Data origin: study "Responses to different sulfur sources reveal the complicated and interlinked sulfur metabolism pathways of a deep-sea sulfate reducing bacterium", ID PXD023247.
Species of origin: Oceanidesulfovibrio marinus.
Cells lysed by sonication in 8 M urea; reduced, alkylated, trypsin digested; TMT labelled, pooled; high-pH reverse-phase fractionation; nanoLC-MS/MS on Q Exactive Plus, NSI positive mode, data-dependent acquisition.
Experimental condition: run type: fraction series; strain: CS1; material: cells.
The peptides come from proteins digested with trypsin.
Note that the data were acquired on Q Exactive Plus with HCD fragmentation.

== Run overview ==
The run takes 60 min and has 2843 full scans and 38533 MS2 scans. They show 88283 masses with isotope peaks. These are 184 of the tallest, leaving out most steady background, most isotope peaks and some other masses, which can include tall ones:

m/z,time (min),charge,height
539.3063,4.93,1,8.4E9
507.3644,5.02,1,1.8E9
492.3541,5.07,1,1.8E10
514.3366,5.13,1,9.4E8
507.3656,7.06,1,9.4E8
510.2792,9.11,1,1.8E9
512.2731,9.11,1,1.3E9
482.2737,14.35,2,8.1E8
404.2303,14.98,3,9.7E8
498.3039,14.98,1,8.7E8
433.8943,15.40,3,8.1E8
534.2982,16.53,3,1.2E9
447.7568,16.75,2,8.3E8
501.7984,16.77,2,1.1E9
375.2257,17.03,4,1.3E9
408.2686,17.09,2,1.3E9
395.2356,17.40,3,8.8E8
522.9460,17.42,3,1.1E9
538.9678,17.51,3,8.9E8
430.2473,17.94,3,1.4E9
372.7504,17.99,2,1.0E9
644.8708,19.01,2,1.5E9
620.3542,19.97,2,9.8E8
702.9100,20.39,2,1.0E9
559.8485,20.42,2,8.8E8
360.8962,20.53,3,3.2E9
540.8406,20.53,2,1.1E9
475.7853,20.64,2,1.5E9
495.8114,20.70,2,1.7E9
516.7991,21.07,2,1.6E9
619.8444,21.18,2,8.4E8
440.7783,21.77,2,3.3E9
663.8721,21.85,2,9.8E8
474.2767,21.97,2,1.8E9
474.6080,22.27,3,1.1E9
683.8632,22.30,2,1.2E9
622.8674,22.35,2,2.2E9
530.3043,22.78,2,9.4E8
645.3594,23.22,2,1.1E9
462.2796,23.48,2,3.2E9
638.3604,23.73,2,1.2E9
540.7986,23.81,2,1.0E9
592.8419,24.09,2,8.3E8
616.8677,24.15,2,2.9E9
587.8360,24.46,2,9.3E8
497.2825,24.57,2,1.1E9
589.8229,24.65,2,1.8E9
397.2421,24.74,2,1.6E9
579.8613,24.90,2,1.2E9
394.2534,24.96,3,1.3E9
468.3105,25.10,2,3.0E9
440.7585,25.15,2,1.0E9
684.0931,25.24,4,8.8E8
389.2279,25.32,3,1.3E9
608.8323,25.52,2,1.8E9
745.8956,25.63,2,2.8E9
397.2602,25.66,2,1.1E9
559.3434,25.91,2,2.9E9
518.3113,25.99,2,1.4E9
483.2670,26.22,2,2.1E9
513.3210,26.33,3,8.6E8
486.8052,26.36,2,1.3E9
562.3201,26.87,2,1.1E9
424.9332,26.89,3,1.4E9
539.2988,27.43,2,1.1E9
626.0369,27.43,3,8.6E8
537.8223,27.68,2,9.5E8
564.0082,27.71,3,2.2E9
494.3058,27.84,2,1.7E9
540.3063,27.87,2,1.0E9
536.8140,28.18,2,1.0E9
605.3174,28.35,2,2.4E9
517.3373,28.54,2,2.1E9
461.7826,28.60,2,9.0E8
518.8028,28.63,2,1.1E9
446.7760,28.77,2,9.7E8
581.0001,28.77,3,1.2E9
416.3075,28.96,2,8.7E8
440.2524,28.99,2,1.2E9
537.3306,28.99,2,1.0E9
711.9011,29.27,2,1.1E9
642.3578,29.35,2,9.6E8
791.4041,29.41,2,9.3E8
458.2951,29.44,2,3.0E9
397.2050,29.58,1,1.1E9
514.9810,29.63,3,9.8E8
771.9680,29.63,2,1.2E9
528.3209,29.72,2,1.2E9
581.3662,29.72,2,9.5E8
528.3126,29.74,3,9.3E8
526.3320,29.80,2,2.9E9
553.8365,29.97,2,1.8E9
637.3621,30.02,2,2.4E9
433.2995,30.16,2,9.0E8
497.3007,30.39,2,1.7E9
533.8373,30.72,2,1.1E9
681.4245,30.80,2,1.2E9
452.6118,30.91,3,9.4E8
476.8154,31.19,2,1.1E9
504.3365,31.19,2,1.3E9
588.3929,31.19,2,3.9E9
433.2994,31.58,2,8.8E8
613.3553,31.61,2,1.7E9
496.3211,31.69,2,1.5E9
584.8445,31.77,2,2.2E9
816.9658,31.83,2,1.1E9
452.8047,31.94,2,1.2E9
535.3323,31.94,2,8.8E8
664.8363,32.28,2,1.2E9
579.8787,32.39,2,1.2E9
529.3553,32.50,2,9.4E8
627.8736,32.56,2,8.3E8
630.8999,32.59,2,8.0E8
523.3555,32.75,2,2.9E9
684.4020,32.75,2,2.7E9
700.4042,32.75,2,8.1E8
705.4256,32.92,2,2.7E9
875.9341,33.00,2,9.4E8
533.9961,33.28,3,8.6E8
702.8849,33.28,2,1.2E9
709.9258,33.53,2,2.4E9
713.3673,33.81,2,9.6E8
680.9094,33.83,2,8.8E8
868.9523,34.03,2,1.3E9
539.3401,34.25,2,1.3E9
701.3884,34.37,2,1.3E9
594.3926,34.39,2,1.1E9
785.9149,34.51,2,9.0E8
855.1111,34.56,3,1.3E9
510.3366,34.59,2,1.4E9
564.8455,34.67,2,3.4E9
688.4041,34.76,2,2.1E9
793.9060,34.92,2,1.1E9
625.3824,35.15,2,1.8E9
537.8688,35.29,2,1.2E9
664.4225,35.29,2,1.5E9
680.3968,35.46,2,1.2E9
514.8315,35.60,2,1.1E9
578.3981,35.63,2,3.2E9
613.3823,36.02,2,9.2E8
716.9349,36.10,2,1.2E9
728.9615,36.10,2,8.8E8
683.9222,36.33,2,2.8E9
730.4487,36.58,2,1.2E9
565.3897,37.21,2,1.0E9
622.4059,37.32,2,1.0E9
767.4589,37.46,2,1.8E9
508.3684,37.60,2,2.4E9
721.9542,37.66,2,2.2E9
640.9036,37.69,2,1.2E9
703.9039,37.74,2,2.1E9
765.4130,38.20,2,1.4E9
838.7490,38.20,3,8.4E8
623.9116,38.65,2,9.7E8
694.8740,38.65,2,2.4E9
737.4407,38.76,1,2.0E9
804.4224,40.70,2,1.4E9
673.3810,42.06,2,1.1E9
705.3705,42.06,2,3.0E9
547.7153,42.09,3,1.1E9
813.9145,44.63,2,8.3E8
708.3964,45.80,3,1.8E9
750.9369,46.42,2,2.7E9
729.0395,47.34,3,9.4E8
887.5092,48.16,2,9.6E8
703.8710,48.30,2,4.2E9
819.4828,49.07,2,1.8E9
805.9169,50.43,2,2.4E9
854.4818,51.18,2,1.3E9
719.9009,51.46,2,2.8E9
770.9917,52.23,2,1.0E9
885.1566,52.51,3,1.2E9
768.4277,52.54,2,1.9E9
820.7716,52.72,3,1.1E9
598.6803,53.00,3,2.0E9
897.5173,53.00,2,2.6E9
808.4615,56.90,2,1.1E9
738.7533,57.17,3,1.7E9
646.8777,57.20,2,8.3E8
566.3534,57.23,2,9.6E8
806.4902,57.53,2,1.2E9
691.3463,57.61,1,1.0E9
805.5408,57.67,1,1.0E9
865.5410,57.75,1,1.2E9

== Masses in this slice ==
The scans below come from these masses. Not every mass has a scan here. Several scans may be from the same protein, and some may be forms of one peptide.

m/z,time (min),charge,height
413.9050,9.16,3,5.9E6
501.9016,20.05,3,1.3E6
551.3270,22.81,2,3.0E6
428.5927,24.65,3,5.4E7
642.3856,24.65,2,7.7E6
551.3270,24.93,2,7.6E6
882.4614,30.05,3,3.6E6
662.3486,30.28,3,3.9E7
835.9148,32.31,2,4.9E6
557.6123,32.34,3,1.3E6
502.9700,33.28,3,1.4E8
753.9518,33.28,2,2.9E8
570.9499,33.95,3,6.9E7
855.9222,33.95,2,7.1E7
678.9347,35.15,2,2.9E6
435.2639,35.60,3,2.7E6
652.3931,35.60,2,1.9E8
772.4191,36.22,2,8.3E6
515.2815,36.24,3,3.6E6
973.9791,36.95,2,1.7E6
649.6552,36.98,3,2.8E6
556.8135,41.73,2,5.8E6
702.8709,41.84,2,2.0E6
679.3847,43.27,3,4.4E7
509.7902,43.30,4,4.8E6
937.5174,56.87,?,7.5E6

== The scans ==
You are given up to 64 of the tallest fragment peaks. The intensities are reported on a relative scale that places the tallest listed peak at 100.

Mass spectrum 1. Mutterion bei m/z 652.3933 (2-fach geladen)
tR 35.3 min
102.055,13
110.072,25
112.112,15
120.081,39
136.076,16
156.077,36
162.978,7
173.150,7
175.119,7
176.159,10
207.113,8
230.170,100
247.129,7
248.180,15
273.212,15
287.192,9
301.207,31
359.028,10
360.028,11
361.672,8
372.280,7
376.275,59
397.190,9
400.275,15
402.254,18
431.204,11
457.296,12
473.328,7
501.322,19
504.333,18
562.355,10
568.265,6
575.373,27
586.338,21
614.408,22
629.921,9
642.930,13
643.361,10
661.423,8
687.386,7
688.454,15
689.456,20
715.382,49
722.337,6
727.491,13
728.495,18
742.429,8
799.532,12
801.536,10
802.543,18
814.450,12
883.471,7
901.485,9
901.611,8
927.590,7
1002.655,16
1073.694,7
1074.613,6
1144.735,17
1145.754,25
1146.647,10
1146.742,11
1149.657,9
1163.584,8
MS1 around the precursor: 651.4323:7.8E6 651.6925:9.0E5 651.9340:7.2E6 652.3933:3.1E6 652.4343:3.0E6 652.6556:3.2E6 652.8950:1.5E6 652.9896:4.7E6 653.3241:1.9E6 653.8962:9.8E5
Fragment annotation:
376.275	y_1+ +K[TMT6plex]
562.355	y_2+ +W
661.423	y_3+ +V
287.192	b_1+ +[TMT6plex]-G
400.275	b_2+ +L
457.296	b_3+ +G
643.361	b_5+ +GE
742.429	b_6+ +V
372.280	a_2+
102.055	E immonium
230.170	cleaved tag
Putative peptide: [TMT6plex]-GLGGEVWK[TMT6plex]
Assignment confidence: highly likely
Runners-up: -
Probably mixed in: [TMT6plex]-ATVLLAQK[TMT6plex] (2+), giving b_2+ 402.254, b_3+ 501.322, y_2+ 504.333, y_3+ 575.373, b_4+ 614.408, y_4+ 688.454, b_5+ 727.491, y_5+ 801.536

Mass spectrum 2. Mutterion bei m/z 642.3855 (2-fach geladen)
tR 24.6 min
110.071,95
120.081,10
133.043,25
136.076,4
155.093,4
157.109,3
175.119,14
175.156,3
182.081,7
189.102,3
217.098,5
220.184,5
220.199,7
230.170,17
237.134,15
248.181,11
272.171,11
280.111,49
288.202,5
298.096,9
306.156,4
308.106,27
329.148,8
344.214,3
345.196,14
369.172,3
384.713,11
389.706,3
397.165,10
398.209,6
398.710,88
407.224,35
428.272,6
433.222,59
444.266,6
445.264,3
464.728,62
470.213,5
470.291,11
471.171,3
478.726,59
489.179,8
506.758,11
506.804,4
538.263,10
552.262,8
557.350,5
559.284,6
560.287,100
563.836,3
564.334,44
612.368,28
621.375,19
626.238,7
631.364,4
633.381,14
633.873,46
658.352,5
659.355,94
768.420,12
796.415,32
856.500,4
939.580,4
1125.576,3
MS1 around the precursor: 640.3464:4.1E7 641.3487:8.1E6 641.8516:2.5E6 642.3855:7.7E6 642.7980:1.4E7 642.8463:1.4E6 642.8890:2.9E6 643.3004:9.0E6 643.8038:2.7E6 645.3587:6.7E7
Fragment annotation:
175.119	y_1+ +R
272.171	y_2+ +P
428.272	y_3+ +R
939.580	y_8+
470.291	y_8++
345.196	b_1+ +[TMT6plex]-D
444.266	b_2+ +V
557.350	b_3+ +L
856.500	b_6+ +GIE
506.804	b_7++ +R
157.109	y_1-H2O+
633.381	p-H2O++
633.873	p-NH3++
230.170	cleaved tag
Putative peptide: [TMT6plex]-DVLGIERPR
Assignment confidence: highly likely
Runners-up: -

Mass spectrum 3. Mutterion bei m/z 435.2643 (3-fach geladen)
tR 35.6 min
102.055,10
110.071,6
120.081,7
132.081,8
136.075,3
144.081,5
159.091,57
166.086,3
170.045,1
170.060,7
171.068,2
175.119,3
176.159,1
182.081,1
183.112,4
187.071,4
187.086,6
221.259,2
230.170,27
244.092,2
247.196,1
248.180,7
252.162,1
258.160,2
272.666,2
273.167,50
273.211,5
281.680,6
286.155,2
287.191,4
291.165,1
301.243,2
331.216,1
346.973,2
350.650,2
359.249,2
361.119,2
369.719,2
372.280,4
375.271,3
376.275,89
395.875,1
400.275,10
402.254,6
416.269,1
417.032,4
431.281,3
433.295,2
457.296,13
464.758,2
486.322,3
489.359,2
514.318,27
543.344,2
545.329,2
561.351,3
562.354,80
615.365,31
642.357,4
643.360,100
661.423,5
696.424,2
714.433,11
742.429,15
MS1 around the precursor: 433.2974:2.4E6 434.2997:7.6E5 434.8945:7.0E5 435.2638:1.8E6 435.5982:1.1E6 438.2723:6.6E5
The same neutral mass as scan 1, in a different charge state and at about the same time. Recurring here: that scan's b_1+, b_2+, b_3+, b_5+, b_6+, y_1+, y_2+ and y_3+.
Fragment annotation:
376.275	y_1+ +K[TMT6plex]
562.354	y_2+ +W
281.680	y_2++
661.423	y_3+ +V
331.216	y_3++
287.191	b_1+ +[TMT6plex]-G
400.275	b_2+ +L
457.296	b_3+ +G
514.318	b_4+ +G
643.360	b_5+ +E
742.429	b_6+ +V
359.249	y_1-NH3+
545.329	y_2-NH3+
273.167	y_2-NH3++
372.280	a_2+
486.322	a_4+
615.365	a_5+
714.433	a_6+
187.071	int. GE
244.092	int. GGE
258.160	int. VW-CO
286.155	int. VW
102.055	E immonium
159.091	W immonium
230.170	cleaved tag
Putative peptide: [TMT6plex]-GLGGEVWK[TMT6plex]
Assignment confidence: almost certain
Runners-up: -

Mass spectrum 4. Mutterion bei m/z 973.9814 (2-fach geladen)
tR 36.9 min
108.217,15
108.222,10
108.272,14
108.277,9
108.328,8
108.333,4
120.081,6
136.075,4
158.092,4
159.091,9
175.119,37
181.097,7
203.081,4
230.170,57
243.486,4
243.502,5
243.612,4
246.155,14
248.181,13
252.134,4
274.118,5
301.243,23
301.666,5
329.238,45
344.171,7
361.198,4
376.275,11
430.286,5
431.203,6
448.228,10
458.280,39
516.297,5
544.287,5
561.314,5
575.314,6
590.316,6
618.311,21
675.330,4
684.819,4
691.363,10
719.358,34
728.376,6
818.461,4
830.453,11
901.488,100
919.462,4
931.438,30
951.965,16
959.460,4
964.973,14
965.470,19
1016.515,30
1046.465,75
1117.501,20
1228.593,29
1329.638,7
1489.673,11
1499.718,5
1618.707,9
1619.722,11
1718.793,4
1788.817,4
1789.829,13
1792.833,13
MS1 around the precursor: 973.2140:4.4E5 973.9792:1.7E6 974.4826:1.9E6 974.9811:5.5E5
Fragment annotation:
175.119	y_1+ +R
361.198	y_2+ +W
448.228	y_3+ +S
561.314	y_4+ +L
830.453	y_7+ +PTA
901.488	y_8+ +A
1016.515	y_9+ +D
1228.593	y_11+ +PD
1329.638	y_12+ +T
1489.673	y_13+ +C[Carbamidomethyl]
1618.707	y_14+ +E
329.238	b_1+ +[TMT6plex]-V
458.280	b_2+ +E
618.311	b_3+ +C[Carbamidomethyl]
719.358	b_4+ +T
931.438	b_6+ +PD
1046.465	b_7+ +D
1117.501	b_8+ +A
1499.718	b_12+
158.092	y_1-NH3+
344.171	y_2-NH3+
431.203	y_3-NH3+
544.287	y_4-NH3+
301.243	a_1+
430.286	a_2+
590.316	a_3+
691.363	a_4+
964.973	p-H2O++
965.470	p-NH3++
274.118	int. SW
159.091	W immonium
230.170	cleaved tag
1619.722	y_14+ iso1
Putative peptide: [TMT6plex]-VEC[Carbamidomethyl]TPDDAPTALSWR
Assignment confidence: almost certain
Runners-up: -

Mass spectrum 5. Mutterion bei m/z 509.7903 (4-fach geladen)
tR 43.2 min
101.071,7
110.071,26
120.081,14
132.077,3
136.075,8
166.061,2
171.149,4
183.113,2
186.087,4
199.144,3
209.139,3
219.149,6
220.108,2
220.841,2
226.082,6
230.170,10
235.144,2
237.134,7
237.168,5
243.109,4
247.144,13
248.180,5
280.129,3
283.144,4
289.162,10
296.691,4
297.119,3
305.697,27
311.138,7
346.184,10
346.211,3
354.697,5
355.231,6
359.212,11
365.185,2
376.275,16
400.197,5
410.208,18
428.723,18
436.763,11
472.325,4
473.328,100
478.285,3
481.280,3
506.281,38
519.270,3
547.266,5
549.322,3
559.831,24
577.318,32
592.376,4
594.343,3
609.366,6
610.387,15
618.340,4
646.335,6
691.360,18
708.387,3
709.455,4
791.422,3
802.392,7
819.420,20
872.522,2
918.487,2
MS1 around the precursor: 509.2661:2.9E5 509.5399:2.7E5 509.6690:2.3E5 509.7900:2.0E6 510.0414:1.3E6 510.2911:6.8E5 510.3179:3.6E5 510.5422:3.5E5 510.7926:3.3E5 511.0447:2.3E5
Fragment annotation:
376.275	y_1+ +K[TMT6plex]
473.328	y_2+ +P
237.168	y_2++
610.387	y_3+ +H
305.697	y_3++
709.455	y_4+ +V
355.231	y_4++
872.522	y_5+ +Y
436.763	y_5++
559.831	y_7++ +VF
609.366	y_8++ +V
359.212	b_1+ +[TMT6plex]-E
506.281	b_2+ +F
577.318	b_3+ +A
691.360	b_4+ +N
819.420	b_5+ +Q
918.487	b_6+ +V
592.376	y_3-H2O+
802.392	b_5-NH3+
478.285	a_2+
549.322	a_3+
791.422	a_5+
171.149	int. VV-CO
186.087	int. AN
199.144	int. VV
209.139	int. VH-CO
219.149	int. VF-CO
237.134	int. VH
243.109	int. NQ
247.144	int. VF
283.144	int. FY-CO
311.138	int. FY
346.211	int. VVF
400.197	int. YVH
410.208	int. VFY
547.266	int. FYVH
101.071	Q immonium
110.071	H immonium
120.081	F immonium
136.075	Y immonium
230.170	cleaved tag
Putative peptide: [TMT6plex]-EFANQVVFYVHPK[TMT6plex]
Assignment confidence: almost certain
Runners-up: -

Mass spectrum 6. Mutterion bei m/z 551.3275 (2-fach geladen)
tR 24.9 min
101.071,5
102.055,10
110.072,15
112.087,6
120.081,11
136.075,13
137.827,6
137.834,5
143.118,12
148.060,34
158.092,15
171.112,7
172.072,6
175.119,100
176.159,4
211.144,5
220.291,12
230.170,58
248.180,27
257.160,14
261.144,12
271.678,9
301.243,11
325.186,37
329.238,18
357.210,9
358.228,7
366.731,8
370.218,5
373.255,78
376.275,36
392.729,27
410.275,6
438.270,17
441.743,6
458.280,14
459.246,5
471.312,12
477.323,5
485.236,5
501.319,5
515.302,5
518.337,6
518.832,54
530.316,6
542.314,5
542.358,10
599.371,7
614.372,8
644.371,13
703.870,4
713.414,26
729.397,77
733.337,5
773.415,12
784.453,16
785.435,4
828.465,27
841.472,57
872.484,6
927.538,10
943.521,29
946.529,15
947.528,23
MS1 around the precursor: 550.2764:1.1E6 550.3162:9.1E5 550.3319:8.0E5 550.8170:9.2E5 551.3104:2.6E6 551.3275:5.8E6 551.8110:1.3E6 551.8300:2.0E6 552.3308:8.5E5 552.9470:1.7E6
Fragment annotation:
175.119	y_1+ +R
373.255	y_3+ +VV
644.371	y_6+ +GVN[Deamidated]
773.415	y_7+ +E
329.238	b_1+ +[TMT6plex]-V
458.280	b_2+ +E
515.302	b_3+ +G
614.372	b_4+ +V
729.397	b_5+ +N[Deamidated]
828.465	b_6+ +V
927.538	b_7+ +V
158.092	y_1-NH3+
257.160	y_2-NH3+
301.243	a_1+
102.055	E immonium
112.087	R-NH3 immonium
230.170	cleaved tag
Putative peptide: [TMT6plex]-VEGVN[Deamidated]VVR
Assignment confidence: almost certain
Runners-up: -

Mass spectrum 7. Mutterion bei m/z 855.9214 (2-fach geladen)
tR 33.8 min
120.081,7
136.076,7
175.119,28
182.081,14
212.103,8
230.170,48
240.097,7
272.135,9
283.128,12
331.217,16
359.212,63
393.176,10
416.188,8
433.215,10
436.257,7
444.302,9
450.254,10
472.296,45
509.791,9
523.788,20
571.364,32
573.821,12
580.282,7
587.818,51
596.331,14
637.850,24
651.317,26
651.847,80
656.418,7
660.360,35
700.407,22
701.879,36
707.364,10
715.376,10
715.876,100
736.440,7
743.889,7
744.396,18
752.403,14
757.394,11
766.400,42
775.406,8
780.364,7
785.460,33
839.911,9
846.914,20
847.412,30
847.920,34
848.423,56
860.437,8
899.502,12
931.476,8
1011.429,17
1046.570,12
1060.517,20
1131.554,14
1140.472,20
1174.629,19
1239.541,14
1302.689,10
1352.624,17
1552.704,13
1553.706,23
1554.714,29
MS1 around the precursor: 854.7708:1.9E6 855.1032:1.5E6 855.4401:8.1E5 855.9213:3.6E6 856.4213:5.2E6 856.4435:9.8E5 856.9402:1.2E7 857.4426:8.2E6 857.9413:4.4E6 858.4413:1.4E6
Fragment annotation:
175.119	y_1+ +R
433.215	y_4+ +GSN
580.282	y_5+ +F
651.317	y_6+ +A
780.364	y_7+ +E
1011.429	y_9+ +C[Carbamidomethyl]A
1140.472	y_10+ +E
1239.541	y_11+ +V
1352.624	y_12+ +L
359.212	b_1+ +[TMT6plex]-E
472.296	b_2+ +L
571.364	b_3+ +V
700.407	b_4+ +E
860.437	b_5+ +C[Carbamidomethyl]
931.476	b_6+ +A
1060.517	b_7+ +E
1131.554	b_8+ +A
272.135	y_2-NH3+
416.188	y_4-NH3+
331.217	a_1+
444.302	a_2+
846.914	p-H2O++
847.412	p-NH3++
120.081	F immonium
230.170	cleaved tag
847.920	p-NH3++ iso1
848.423	p-NH3++ iso2
Putative peptide: [TMT6plex]-ELVEC[Carbamidomethyl]AEAFGSNR
Assignment confidence: almost certain
Runners-up: -

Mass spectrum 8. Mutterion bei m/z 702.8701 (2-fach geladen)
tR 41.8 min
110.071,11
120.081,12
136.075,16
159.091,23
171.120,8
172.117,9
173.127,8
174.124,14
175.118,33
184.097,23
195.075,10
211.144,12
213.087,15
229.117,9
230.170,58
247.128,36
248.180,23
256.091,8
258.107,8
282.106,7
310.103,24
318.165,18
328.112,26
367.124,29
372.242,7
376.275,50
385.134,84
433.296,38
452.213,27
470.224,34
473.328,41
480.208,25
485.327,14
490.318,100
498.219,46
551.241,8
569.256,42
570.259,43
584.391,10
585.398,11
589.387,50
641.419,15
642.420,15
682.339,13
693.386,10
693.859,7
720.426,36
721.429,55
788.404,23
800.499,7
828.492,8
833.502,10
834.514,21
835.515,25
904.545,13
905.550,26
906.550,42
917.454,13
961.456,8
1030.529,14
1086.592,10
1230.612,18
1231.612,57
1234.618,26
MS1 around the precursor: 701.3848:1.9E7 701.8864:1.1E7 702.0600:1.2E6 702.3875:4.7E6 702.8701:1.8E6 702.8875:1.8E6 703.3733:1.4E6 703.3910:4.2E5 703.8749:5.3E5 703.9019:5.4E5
Fragment annotation: no assignments
Putative peptide: unknown

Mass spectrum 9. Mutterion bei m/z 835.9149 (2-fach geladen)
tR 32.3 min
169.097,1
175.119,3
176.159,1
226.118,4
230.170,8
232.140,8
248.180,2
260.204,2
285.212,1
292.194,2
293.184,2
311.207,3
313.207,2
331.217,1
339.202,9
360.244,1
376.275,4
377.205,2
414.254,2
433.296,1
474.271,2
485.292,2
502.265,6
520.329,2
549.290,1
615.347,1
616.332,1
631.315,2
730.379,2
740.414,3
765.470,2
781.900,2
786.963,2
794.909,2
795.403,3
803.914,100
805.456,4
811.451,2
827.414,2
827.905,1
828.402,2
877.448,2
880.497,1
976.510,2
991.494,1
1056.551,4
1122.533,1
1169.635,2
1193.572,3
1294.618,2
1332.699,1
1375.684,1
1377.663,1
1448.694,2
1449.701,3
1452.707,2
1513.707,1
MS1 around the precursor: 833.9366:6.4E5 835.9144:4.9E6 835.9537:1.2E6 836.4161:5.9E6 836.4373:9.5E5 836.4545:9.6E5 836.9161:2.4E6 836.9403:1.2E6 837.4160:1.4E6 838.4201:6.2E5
Fragment annotation:
175.119	y_1+ +R
232.140	y_2+ +G
631.315	y_6+
730.379	y_7+ +V
877.448	y_8+ +F
991.494	y_9+ +N
1122.533	y_10+ +M
1193.572	y_11+ +A
1294.618	y_12+ +T
377.205	b_1+ +[TMT6plex]-M[Oxidation]
549.290	b_3+ +TA
414.254	b_2-CH4SO+
485.292	b_3-CH4SO+
616.332	b_4-CH4SO+
976.510	b_7-CH4SO+
1375.684	b_11-CH4SO+
803.914	p-CH4SO++
230.170	cleaved tag
Putative peptide: [TMT6plex]-M[Oxidation]TAMNFVGNVEGR
Assignment confidence: highly likely
Runners-up: -

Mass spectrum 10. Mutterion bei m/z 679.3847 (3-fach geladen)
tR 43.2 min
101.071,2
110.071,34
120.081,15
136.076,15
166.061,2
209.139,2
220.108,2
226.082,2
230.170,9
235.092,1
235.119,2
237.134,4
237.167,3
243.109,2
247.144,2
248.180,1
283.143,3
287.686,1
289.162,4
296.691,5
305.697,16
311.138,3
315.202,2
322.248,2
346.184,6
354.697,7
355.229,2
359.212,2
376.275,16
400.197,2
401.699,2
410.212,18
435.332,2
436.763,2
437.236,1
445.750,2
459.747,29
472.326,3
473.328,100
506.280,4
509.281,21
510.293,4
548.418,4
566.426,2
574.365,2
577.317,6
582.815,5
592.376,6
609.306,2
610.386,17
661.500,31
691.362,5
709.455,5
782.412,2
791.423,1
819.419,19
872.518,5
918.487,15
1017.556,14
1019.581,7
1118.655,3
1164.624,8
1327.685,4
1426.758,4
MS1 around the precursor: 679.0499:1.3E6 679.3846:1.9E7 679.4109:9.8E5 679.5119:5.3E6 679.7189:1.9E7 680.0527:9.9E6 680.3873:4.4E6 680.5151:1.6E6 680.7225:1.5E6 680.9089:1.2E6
The same neutral mass as scan 5, in a different charge state and at about the same time. Shared peaks include scan 5's y_2+, y_2++, y_3+, y_3++, y_4+, y_4++, y_5+ and y_5++.
Fragment annotation:
376.275	y_1+ +K[TMT6plex]
473.328	y_2+ +P
237.167	y_2++
610.386	y_3+ +H
305.697	y_3++
709.455	y_4+ +V
355.229	y_4++
872.518	y_5+ +Y
436.763	y_5++
1019.581	y_6+ +F
510.293	y_6++
1118.655	y_7+ +V
359.212	b_1+ +[TMT6plex]-E
506.280	b_2+ +F
577.317	b_3+ +A
691.362	b_4+ +N
819.419	b_5+ +Q
918.487	b_6+ +V
1017.556	b_7+ +V
1164.624	b_8+ +F
1327.685	b_9+ +Y
1426.758	b_10+ +V
782.412	b_11++ +H
592.376	y_3-H2O+
791.423	a_5+
209.139	int. VH-CO
235.119	int. HP
237.134	int. VH
243.109	int. NQ
247.144	int. VF
283.143	int. FY-CO
311.138	int. FY
400.197	int. YVH
101.071	Q immonium
110.071	H immonium
120.081	F immonium
136.076	Y immonium
230.170	cleaved tag
Putative peptide: [TMT6plex]-EFANQVVFYVHPK[TMT6plex]
Assignment confidence: almost certain
Runners-up: -

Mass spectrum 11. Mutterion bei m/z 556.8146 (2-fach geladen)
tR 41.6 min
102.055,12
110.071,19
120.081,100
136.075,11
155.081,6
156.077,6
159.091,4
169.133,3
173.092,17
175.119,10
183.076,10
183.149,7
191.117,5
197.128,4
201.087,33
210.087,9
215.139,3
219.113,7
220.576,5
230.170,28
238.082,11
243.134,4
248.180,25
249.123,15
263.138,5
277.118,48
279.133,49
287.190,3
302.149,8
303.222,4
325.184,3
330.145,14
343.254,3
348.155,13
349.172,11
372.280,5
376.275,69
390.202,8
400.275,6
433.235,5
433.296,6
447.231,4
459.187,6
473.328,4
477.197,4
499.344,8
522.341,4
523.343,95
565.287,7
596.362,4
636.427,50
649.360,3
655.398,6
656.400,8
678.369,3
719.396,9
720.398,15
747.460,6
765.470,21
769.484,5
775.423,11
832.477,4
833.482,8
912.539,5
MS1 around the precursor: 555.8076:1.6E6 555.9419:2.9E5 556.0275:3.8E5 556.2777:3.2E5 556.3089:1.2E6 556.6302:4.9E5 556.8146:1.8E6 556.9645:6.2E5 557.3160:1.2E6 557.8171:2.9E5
Fragment annotation:
376.275	y_1+ +K[TMT6plex]
523.343	y_2+ +F
636.427	y_3+ +L
765.470	y_4+ +E
912.539	y_5+ +F
201.087	b_2+ +EA
348.155	b_3+ +F
477.197	b_4+ +E
747.460	y_4-H2O+
183.076	b_2-H2O+
330.145	b_3-H2O+
459.187	b_4-H2O+
102.055	a_1+
173.092	a_2+
191.117	int. AF-CO
215.139	int. EL-CO
219.113	int. AF
243.134	int. EL
249.123	int. FE-CO
277.118	int. FE
390.202	int. FEL
120.081	F immonium
230.170	cleaved tag
Putative peptide: EAFELFK[TMT6plex]
Assignment confidence: almost certain
Runners-up: -

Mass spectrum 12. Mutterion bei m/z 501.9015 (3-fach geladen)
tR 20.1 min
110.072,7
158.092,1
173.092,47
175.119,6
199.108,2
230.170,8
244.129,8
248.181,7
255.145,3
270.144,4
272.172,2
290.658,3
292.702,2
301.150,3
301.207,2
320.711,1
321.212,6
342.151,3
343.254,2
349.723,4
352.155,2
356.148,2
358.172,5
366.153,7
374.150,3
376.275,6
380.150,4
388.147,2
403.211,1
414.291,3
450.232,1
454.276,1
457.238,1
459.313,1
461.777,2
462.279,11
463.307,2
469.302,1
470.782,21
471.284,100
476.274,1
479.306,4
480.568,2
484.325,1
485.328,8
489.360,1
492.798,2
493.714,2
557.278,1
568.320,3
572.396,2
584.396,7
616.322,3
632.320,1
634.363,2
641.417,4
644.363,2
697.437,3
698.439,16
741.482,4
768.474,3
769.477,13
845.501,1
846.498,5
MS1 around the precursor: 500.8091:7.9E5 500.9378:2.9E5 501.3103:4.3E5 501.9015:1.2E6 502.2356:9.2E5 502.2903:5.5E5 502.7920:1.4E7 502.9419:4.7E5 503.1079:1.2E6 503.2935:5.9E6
Fragment annotation: no assignments
Putative peptide: none found

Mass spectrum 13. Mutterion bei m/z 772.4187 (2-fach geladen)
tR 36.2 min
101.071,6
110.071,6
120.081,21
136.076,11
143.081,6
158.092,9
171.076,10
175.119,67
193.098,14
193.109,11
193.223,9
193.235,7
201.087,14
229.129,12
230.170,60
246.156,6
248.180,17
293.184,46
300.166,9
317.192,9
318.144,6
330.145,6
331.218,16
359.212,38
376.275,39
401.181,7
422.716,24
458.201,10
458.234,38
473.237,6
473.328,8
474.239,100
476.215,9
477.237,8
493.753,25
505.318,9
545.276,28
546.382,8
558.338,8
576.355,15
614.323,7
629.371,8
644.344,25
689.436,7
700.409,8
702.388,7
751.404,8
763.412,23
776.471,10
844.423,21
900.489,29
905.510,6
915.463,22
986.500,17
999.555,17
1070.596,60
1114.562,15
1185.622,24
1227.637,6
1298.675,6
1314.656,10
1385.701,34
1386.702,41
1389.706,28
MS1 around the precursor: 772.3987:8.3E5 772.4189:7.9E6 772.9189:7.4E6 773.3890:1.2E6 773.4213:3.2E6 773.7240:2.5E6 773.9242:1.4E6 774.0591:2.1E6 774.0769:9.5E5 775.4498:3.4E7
Fragment annotation:
175.119	y_1+ +R
246.156	y_2+ +A
317.192	y_3+ +A
558.338	y_5+ +QL
629.371	y_6+ +A
700.409	y_7+ +A
900.489	y_9+ +EA
999.555	y_10+ +V
1070.596	y_11+ +A
1185.622	y_12+ +D
359.212	b_1+ +[TMT6plex]-E
474.239	b_2+ +D
545.276	b_3+ +A
644.344	b_4+ +V
844.423	b_6+ +EA
915.463	b_7+ +A
986.500	b_8+ +A
1114.562	b_9+ +Q
1227.637	b_10+ +L
1298.675	b_11+ +A
158.092	y_1-NH3+
229.129	y_2-NH3+
300.166	y_3-NH3+
331.218	a_1+
763.412	p-H2O++
143.081	int. AA
201.087	int. EA
101.071	Q immonium
230.170	cleaved tag
Putative peptide: [TMT6plex]-EDAVEAAAQLAAR
Assignment confidence: almost certain
Runners-up: -

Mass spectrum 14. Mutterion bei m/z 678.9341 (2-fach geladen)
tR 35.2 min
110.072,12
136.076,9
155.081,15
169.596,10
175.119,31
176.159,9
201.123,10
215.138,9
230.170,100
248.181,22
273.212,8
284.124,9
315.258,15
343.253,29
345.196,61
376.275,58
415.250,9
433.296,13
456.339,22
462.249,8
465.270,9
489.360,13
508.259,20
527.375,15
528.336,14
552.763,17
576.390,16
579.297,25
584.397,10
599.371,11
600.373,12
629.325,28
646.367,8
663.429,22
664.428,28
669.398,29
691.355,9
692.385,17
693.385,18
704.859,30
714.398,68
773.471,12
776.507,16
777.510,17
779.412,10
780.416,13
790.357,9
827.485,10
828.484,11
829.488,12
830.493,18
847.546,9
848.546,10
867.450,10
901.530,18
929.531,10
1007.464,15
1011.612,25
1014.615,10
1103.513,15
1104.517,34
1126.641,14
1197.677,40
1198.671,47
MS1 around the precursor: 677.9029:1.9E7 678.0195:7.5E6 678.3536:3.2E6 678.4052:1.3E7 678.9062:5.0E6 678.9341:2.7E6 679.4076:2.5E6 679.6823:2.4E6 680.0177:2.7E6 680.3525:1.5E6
Fragment annotation:
376.275	y_1+ +K[TMT6plex]
433.296	y_2+ +G
773.471	y_6+
830.493	y_7+ +G
901.530	y_8+ +A
1014.615	y_9+ +L
343.253	b_1+ +[TMT6plex]-L
456.339	b_2+ +L
527.375	b_3+ +A
584.397	b_4+ +G
315.258	a_1+
230.170	cleaved tag
Putative peptide: [TMT6plex]-LLAGPSGVGK[TMT6plex]
Assignment confidence: almost certain
Runners-up: -

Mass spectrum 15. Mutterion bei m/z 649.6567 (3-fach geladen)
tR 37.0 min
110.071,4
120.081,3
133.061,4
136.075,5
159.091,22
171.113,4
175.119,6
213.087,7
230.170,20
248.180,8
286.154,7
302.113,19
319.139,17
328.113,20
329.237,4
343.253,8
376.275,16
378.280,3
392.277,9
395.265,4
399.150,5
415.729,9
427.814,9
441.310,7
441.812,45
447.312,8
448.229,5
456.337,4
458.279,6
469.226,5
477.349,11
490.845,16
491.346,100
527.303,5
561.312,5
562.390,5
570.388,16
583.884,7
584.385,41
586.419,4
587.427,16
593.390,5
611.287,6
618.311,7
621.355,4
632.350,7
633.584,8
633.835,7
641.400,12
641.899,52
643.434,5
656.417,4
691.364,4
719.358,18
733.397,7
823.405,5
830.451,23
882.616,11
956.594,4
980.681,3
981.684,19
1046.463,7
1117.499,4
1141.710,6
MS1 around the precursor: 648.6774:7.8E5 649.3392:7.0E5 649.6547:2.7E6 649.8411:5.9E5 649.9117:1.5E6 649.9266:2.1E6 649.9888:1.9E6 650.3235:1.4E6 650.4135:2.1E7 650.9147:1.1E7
The same neutral mass as scan 4, at another charge and at about the same time. Recurring here: that scan's b_3+, b_4+, b_7+, b_8+, y_1+, y_3+, y_4+ and y_7+.
Fragment annotation:
175.119	y_1+ +R
448.229	y_3+ +SW
561.312	y_4+ +L
632.350	y_5+ +A
733.397	y_6+ +T
830.451	y_7+ +P
415.729	y_7++
329.237	b_1+ +[TMT6plex]-V
458.279	b_2+ +E
618.311	b_3+ +C[Carbamidomethyl]
719.358	b_4+ +T
1046.463	b_7+ +PDD
1117.499	b_8+ +A
691.364	a_4+
159.091	W immonium
230.170	cleaved tag
Putative peptide: [TMT6plex]-VEC[Carbamidomethyl]TPDDAPTALSWR
Assignment confidence: almost certain
Runners-up: -

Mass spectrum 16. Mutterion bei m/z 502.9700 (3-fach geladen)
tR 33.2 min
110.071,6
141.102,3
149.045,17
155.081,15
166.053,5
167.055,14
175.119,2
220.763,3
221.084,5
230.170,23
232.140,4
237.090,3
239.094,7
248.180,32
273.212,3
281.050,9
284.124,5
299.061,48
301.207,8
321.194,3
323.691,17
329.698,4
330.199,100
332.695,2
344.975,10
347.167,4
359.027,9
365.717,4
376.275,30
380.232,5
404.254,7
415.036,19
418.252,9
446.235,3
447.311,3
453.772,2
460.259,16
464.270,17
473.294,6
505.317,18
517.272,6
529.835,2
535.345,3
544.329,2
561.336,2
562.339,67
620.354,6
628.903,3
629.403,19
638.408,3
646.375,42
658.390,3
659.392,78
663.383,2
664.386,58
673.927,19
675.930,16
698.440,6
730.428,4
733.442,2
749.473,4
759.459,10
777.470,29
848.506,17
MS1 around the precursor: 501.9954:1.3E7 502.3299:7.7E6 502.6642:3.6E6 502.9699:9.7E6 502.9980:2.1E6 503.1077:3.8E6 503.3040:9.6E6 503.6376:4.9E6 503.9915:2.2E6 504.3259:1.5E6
Fragment annotation:
376.275	y_1+ +K[TMT6plex]
505.317	y_2+ +E
562.339	y_3+ +G
659.392	y_4+ +P
330.199	y_4++
730.428	y_5+ +A
365.717	y_5++
301.207	b_1+ +[TMT6plex]-A
464.270	b_2+ +Y
664.386	b_4+ +VT
777.470	b_5+ +L
848.506	b_6+ +A
544.329	y_3-H2O+
321.194	y_4-H2O++
646.375	b_4-H2O+
759.459	b_5-H2O+
273.212	a_1+
535.345	a_3+
749.473	a_5+
155.081	int. PG
284.124	int. PGE
230.170	cleaved tag
Putative peptide: [TMT6plex]-AYVTLAPGEK[TMT6plex]
Assignment confidence: almost certain
Runners-up: -

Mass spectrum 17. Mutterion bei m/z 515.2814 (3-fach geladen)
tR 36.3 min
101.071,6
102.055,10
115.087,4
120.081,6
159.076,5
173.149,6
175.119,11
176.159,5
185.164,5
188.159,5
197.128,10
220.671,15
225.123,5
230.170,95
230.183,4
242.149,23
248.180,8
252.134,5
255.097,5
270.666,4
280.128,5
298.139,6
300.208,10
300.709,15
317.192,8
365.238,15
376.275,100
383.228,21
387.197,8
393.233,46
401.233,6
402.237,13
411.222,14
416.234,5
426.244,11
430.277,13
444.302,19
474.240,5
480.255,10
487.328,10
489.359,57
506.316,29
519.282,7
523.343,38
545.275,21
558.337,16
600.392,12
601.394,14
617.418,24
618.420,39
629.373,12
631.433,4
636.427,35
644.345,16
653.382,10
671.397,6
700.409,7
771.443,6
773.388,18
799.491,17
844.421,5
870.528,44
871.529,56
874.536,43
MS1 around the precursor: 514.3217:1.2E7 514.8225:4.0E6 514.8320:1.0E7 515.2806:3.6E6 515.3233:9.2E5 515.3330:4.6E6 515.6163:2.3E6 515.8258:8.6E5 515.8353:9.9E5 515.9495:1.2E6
Same neutral mass as scan 13, in a different charge state and at about the same time. The peaks in common include that scan's b_3+, b_4+, b_6+, y_1+, y_3+, y_5+, y_6+ and y_7+.
Fragment annotation:
175.119	y_1+ +R
317.192	y_3+ +AA
430.277	y_4+ +L
558.337	y_5+ +Q
629.373	y_6+ +A
700.409	y_7+ +A
771.443	y_8+ +A
474.240	b_2+ +[TMT6plex]-ED
545.275	b_3+ +A
644.345	b_4+ +V
773.388	b_5+ +E
844.421	b_6+ +A
101.071	Q immonium
102.055	E immonium
230.170	cleaved tag
Putative peptide: [TMT6plex]-EDAVEAAAQLAAR
Assignment confidence: highly likely
Runners-up: -

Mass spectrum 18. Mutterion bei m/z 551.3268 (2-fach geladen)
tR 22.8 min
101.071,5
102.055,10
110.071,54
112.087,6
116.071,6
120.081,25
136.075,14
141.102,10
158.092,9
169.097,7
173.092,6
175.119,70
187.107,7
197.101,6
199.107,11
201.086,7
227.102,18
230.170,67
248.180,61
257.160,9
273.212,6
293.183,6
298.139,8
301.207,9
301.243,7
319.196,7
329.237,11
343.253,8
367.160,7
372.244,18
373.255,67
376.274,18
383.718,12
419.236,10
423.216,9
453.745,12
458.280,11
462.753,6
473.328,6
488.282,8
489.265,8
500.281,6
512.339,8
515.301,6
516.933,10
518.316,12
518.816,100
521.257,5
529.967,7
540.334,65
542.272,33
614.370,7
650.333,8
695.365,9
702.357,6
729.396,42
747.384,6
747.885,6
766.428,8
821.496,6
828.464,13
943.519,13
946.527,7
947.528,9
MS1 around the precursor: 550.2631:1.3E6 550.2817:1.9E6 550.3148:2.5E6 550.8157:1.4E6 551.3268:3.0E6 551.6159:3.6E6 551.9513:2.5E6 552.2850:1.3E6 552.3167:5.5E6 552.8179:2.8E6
Same precursor as scan 6, but 2 min earlier. Shared peaks include that scan's b_1+, b_2+, b_3+, b_4+, b_5+, b_6+, y_1+ and y_3+.
Fragment annotation:
175.119	y_1+ +R
373.255	y_3+ +VV
488.282	y_4+ +N[Deamidated]
329.237	b_1+ +[TMT6plex]-V
458.280	b_2+ +E
515.301	b_3+ +G
614.370	b_4+ +V
729.396	b_5+ +N[Deamidated]
828.464	b_6+ +V
158.092	y_1-NH3+
257.160	y_2-NH3+
301.243	a_1+
102.055	E immonium
112.087	R-NH3 immonium
230.170	cleaved tag
Putative peptide: [TMT6plex]-VEGVN[Deamidated]VVR
Assignment confidence: almost certain
Runners-up: -

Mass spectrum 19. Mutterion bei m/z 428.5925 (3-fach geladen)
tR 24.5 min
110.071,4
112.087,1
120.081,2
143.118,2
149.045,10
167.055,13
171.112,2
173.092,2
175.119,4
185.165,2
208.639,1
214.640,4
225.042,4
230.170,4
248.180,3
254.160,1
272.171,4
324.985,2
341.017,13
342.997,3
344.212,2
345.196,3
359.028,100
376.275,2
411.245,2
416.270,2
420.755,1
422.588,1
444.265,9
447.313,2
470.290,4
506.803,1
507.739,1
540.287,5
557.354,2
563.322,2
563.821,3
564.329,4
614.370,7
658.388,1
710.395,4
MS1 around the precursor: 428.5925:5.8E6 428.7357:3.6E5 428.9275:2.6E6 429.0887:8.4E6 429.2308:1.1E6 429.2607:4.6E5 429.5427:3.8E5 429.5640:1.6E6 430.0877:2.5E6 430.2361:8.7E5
Same neutral mass as scan 2, in a different charge state and at about the same time. The peaks in common include that scan's b_1+, b_2+, b_3+, b_7++, y_1+, y_2+ and y_8++.
Fragment annotation:
175.119	y_1+ +R
272.171	y_2+ +P
214.640	y_3++ +R
420.755	y_7++
470.290	y_8++ +V
345.196	b_1+ +[TMT6plex]-D
444.265	b_2+ +V
557.354	b_3+ +L
614.370	b_4+ +G
506.803	b_7++ +IER
254.160	y_2-H2O+
411.245	y_3-NH3+
540.287	y_4-NH3+
710.395	y_6-NH3+
416.270	a_2+
422.588	p-H2O+++
112.087	R-NH3 immonium
230.170	cleaved tag
Putative peptide: [TMT6plex]-DVLGIERPR
Assignment confidence: almost certain
Runners-up: -

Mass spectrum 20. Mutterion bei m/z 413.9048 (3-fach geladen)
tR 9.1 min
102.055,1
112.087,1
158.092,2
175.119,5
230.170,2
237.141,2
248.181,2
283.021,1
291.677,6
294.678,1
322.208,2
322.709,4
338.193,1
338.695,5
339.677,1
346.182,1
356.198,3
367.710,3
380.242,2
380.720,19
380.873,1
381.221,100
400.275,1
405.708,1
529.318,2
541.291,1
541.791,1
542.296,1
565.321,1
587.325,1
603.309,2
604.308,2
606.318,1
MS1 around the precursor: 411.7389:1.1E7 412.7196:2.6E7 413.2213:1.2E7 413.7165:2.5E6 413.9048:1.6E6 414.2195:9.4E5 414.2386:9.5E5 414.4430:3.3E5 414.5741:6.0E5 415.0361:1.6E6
Fragment annotation: no assignments
Putative peptide: unassigned

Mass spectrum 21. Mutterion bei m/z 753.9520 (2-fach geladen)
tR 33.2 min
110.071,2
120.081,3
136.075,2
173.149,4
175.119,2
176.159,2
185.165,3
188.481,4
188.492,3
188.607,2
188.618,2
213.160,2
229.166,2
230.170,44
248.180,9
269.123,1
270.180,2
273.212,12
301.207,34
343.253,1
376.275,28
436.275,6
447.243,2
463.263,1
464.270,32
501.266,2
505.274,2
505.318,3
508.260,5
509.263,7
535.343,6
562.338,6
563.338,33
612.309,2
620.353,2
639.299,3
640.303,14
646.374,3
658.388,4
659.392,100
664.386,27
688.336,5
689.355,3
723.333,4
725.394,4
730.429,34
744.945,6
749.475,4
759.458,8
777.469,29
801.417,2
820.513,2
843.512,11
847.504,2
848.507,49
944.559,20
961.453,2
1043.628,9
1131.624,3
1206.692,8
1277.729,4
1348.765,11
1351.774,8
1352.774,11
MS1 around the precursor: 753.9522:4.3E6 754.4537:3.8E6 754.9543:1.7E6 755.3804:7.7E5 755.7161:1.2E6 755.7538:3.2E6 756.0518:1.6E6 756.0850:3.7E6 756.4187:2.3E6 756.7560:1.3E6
The same neutral mass as scan 16, at another charge and at about the same time. Recurring here: that scan's b_4+, b_5+, b_6+, y_1+, y_2+, y_3+, y_4+ and y_5+.
Fragment annotation:
376.275	y_1+ +K[TMT6plex]
505.318	y_2+ +E
562.338	y_3+ +G
659.392	y_4+ +P
730.429	y_5+ +A
843.512	y_6+ +L
944.559	y_7+ +T
1043.628	y_8+ +V
1206.692	y_9+ +Y
301.207	b_1+ +[TMT6plex]-A
464.270	b_2+ +Y
563.338	b_3+ +V
664.386	b_4+ +T
777.469	b_5+ +L
848.507	b_6+ +A
1131.624	b_9+ +PGE
646.374	b_4-H2O+
759.458	b_5-H2O+
273.212	a_1+
436.275	a_2+
535.343	a_3+
749.475	a_5+
820.513	a_6+
744.945	p-H2O++
136.075	Y immonium
230.170	cleaved tag
Putative peptide: [TMT6plex]-AYVTLAPGEK[TMT6plex]
Assignment confidence: almost certain
Runners-up: -

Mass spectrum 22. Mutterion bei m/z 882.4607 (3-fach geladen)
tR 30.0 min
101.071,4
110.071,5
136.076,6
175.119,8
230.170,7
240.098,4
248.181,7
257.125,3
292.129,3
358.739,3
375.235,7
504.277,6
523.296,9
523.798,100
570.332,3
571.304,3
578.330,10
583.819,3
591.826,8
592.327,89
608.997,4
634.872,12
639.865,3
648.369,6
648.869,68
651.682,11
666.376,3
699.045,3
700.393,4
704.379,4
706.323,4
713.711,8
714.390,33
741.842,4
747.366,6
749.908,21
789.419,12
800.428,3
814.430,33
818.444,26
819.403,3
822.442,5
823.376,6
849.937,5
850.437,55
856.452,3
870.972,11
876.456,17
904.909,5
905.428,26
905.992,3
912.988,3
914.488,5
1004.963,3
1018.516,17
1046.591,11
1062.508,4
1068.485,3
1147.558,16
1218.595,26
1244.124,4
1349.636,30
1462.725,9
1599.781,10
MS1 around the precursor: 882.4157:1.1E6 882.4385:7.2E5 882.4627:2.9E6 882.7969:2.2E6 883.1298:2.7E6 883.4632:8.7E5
Fragment annotation:
175.119	y_1+ +R
375.235	y_3+ +LS
504.277	y_4+ +E
747.366	y_6+ +NE
905.428	y_8+ +SA
1018.516	y_9+ +L
1147.558	y_10+ +E
1218.595	y_11+ +A
1349.636	y_12+ +M
1462.725	y_13+ +L
1599.781	y_14+ +H
358.739	b_2++ +[TMT6plex]-K[TMT6plex]E
1046.591	b_5+ +TND
523.798	b_5++
592.327	b_6++ +H
648.869	b_7++ +L
714.390	b_8++ +M
749.908	b_9++ +A
814.430	b_10++ +E
870.972	b_11++ +L
914.488	b_12++ +S
583.819	b_6-NH3++
639.865	b_7-H2O++
876.456	p-H2O+++
110.071	H immonium
230.170	cleaved tag
Putative peptide: [TMT6plex]-K[TMT6plex]ETNDHLMAELSANEELSR
Assignment confidence: almost certain
Runners-up: -

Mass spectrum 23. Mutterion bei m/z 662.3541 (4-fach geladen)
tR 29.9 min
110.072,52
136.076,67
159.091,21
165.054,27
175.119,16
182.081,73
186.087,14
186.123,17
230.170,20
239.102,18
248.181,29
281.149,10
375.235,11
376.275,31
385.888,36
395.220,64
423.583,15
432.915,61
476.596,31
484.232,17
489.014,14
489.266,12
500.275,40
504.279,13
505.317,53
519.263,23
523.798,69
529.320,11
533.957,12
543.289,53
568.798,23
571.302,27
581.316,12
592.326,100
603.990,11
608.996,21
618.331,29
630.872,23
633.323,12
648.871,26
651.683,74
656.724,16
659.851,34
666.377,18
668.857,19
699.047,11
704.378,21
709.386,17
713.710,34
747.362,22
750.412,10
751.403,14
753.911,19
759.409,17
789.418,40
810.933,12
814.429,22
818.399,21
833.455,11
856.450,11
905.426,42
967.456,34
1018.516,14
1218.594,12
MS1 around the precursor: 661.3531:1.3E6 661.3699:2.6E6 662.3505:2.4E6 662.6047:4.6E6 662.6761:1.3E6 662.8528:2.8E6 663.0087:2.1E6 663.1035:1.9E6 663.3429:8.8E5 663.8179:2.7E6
Fragment annotation:
175.119	y_1+ +R
375.235	y_3+ +LS
504.279	y_4+ +E
633.323	y_5+ +E
747.362	y_6+ +N
818.399	y_7+ +A
905.426	y_8+ +S
1018.516	y_9+ +L
1218.594	y_11+ +AE
523.798	b_5++
592.326	b_6++ +H
395.220	b_6+++
648.871	b_7++ +L
432.915	b_7+++
476.596	b_8+++ +M
500.275	b_9+++ +A
814.429	b_10++ +E
543.289	b_10+++
110.072	H immonium
230.170	cleaved tag
Putative peptide: [TMT6plex]-K[TMT6plex]ETNDHLMAELSANEELSR isolated at M+1
Assignment confidence: highly likely
Runners-up: -

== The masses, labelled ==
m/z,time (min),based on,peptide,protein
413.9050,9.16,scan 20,unknown,-
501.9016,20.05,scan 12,unknown,-
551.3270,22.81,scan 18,[TMT6plex]-VEGVN[Deamidated]VVR,rplW
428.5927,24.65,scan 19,[TMT6plex]-DVLGIERPR,plsX
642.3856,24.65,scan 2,[TMT6plex]-DVLGIERPR,plsX
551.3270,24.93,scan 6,[TMT6plex]-VEGVN[Deamidated]VVR,rplW
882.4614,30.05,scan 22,[TMT6plex]-K[TMT6plex]ETNDHLMAELSANEELSR,plsX
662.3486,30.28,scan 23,[TMT6plex]-K[TMT6plex]ETNDHLMAELSANEELSR isolated at M+1,plsX
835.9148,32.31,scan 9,[TMT6plex]-M[Oxidation]TAMNFVGNVEGR,plsX
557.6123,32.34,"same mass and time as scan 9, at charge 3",[TMT6plex]-M[Oxidation]TAMNFVGNVEGR,plsX
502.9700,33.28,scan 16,[TMT6plex]-AYVTLAPGEK[TMT6plex],rplW
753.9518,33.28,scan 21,[TMT6plex]-AYVTLAPGEK[TMT6plex],rplW
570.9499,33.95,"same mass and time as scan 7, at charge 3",[TMT6plex]-ELVEC[Carbamidomethyl]AEAFGSNR,Proline/glycine betaine ABC transporter permease (A0A6P1ZMT7)
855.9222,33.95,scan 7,[TMT6plex]-ELVEC[Carbamidomethyl]AEAFGSNR,Proline/glycine betaine ABC transporter permease (A0A6P1ZMT7)
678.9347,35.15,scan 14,[TMT6plex]-LLAGPSGVGK[TMT6plex],clpV
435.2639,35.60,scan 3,[TMT6plex]-GLGGEVWK[TMT6plex],Proline/glycine betaine ABC transporter permease (A0A6P1ZMT7)
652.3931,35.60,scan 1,[TMT6plex]-GLGGEVWK[TMT6plex],Proline/glycine betaine ABC transporter permease (A0A6P1ZMT7)
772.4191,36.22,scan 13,[TMT6plex]-EDAVEAAAQLAAR,clpV
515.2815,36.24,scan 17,[TMT6plex]-EDAVEAAAQLAAR,clpV
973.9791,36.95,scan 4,[TMT6plex]-VEC[Carbamidomethyl]TPDDAPTALSWR,clpV
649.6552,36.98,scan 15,[TMT6plex]-VEC[Carbamidomethyl]TPDDAPTALSWR,clpV
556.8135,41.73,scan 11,EAFELFK[TMT6plex],plsX
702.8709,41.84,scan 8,unknown,-
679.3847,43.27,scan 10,[TMT6plex]-EFANQVVFYVHPK[TMT6plex],rplW
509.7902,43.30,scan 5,[TMT6plex]-EFANQVVFYVHPK[TMT6plex],rplW
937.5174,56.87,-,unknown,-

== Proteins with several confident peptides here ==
- Scans 1, 3 and 7: 2 peptides of Proline/glycine betaine ABC transporter permease (DQK91_03145, A0A6P1ZMT7). These scans cover residues 182-194 and 235-242 of its 279 residues.
- Scans 2, 9, 11, 19, 22 and 23: 4 peptides of Phosphate acyltransferase (plsX, A0A6P1ZE44). These scans cover residues 187-195, 214-233 and 338-356 of its 364 residues.
- Scans 4, 13, 14, 15 and 17: 3 peptides of Type VI secretion system ATPase TssH (clpV, A0A6P1ZHG3). These scans cover residues 402-414, 631-640 and 905-919 of its 929 residues.
- Scans 5, 6, 10, 16, 18 and 21: 3 peptides of Large ribosomal subunit protein uL23 (rplW, A0A6P1ZCS1). These scans cover residues 21-33, 51-58 and 80-89 of its 96 residues.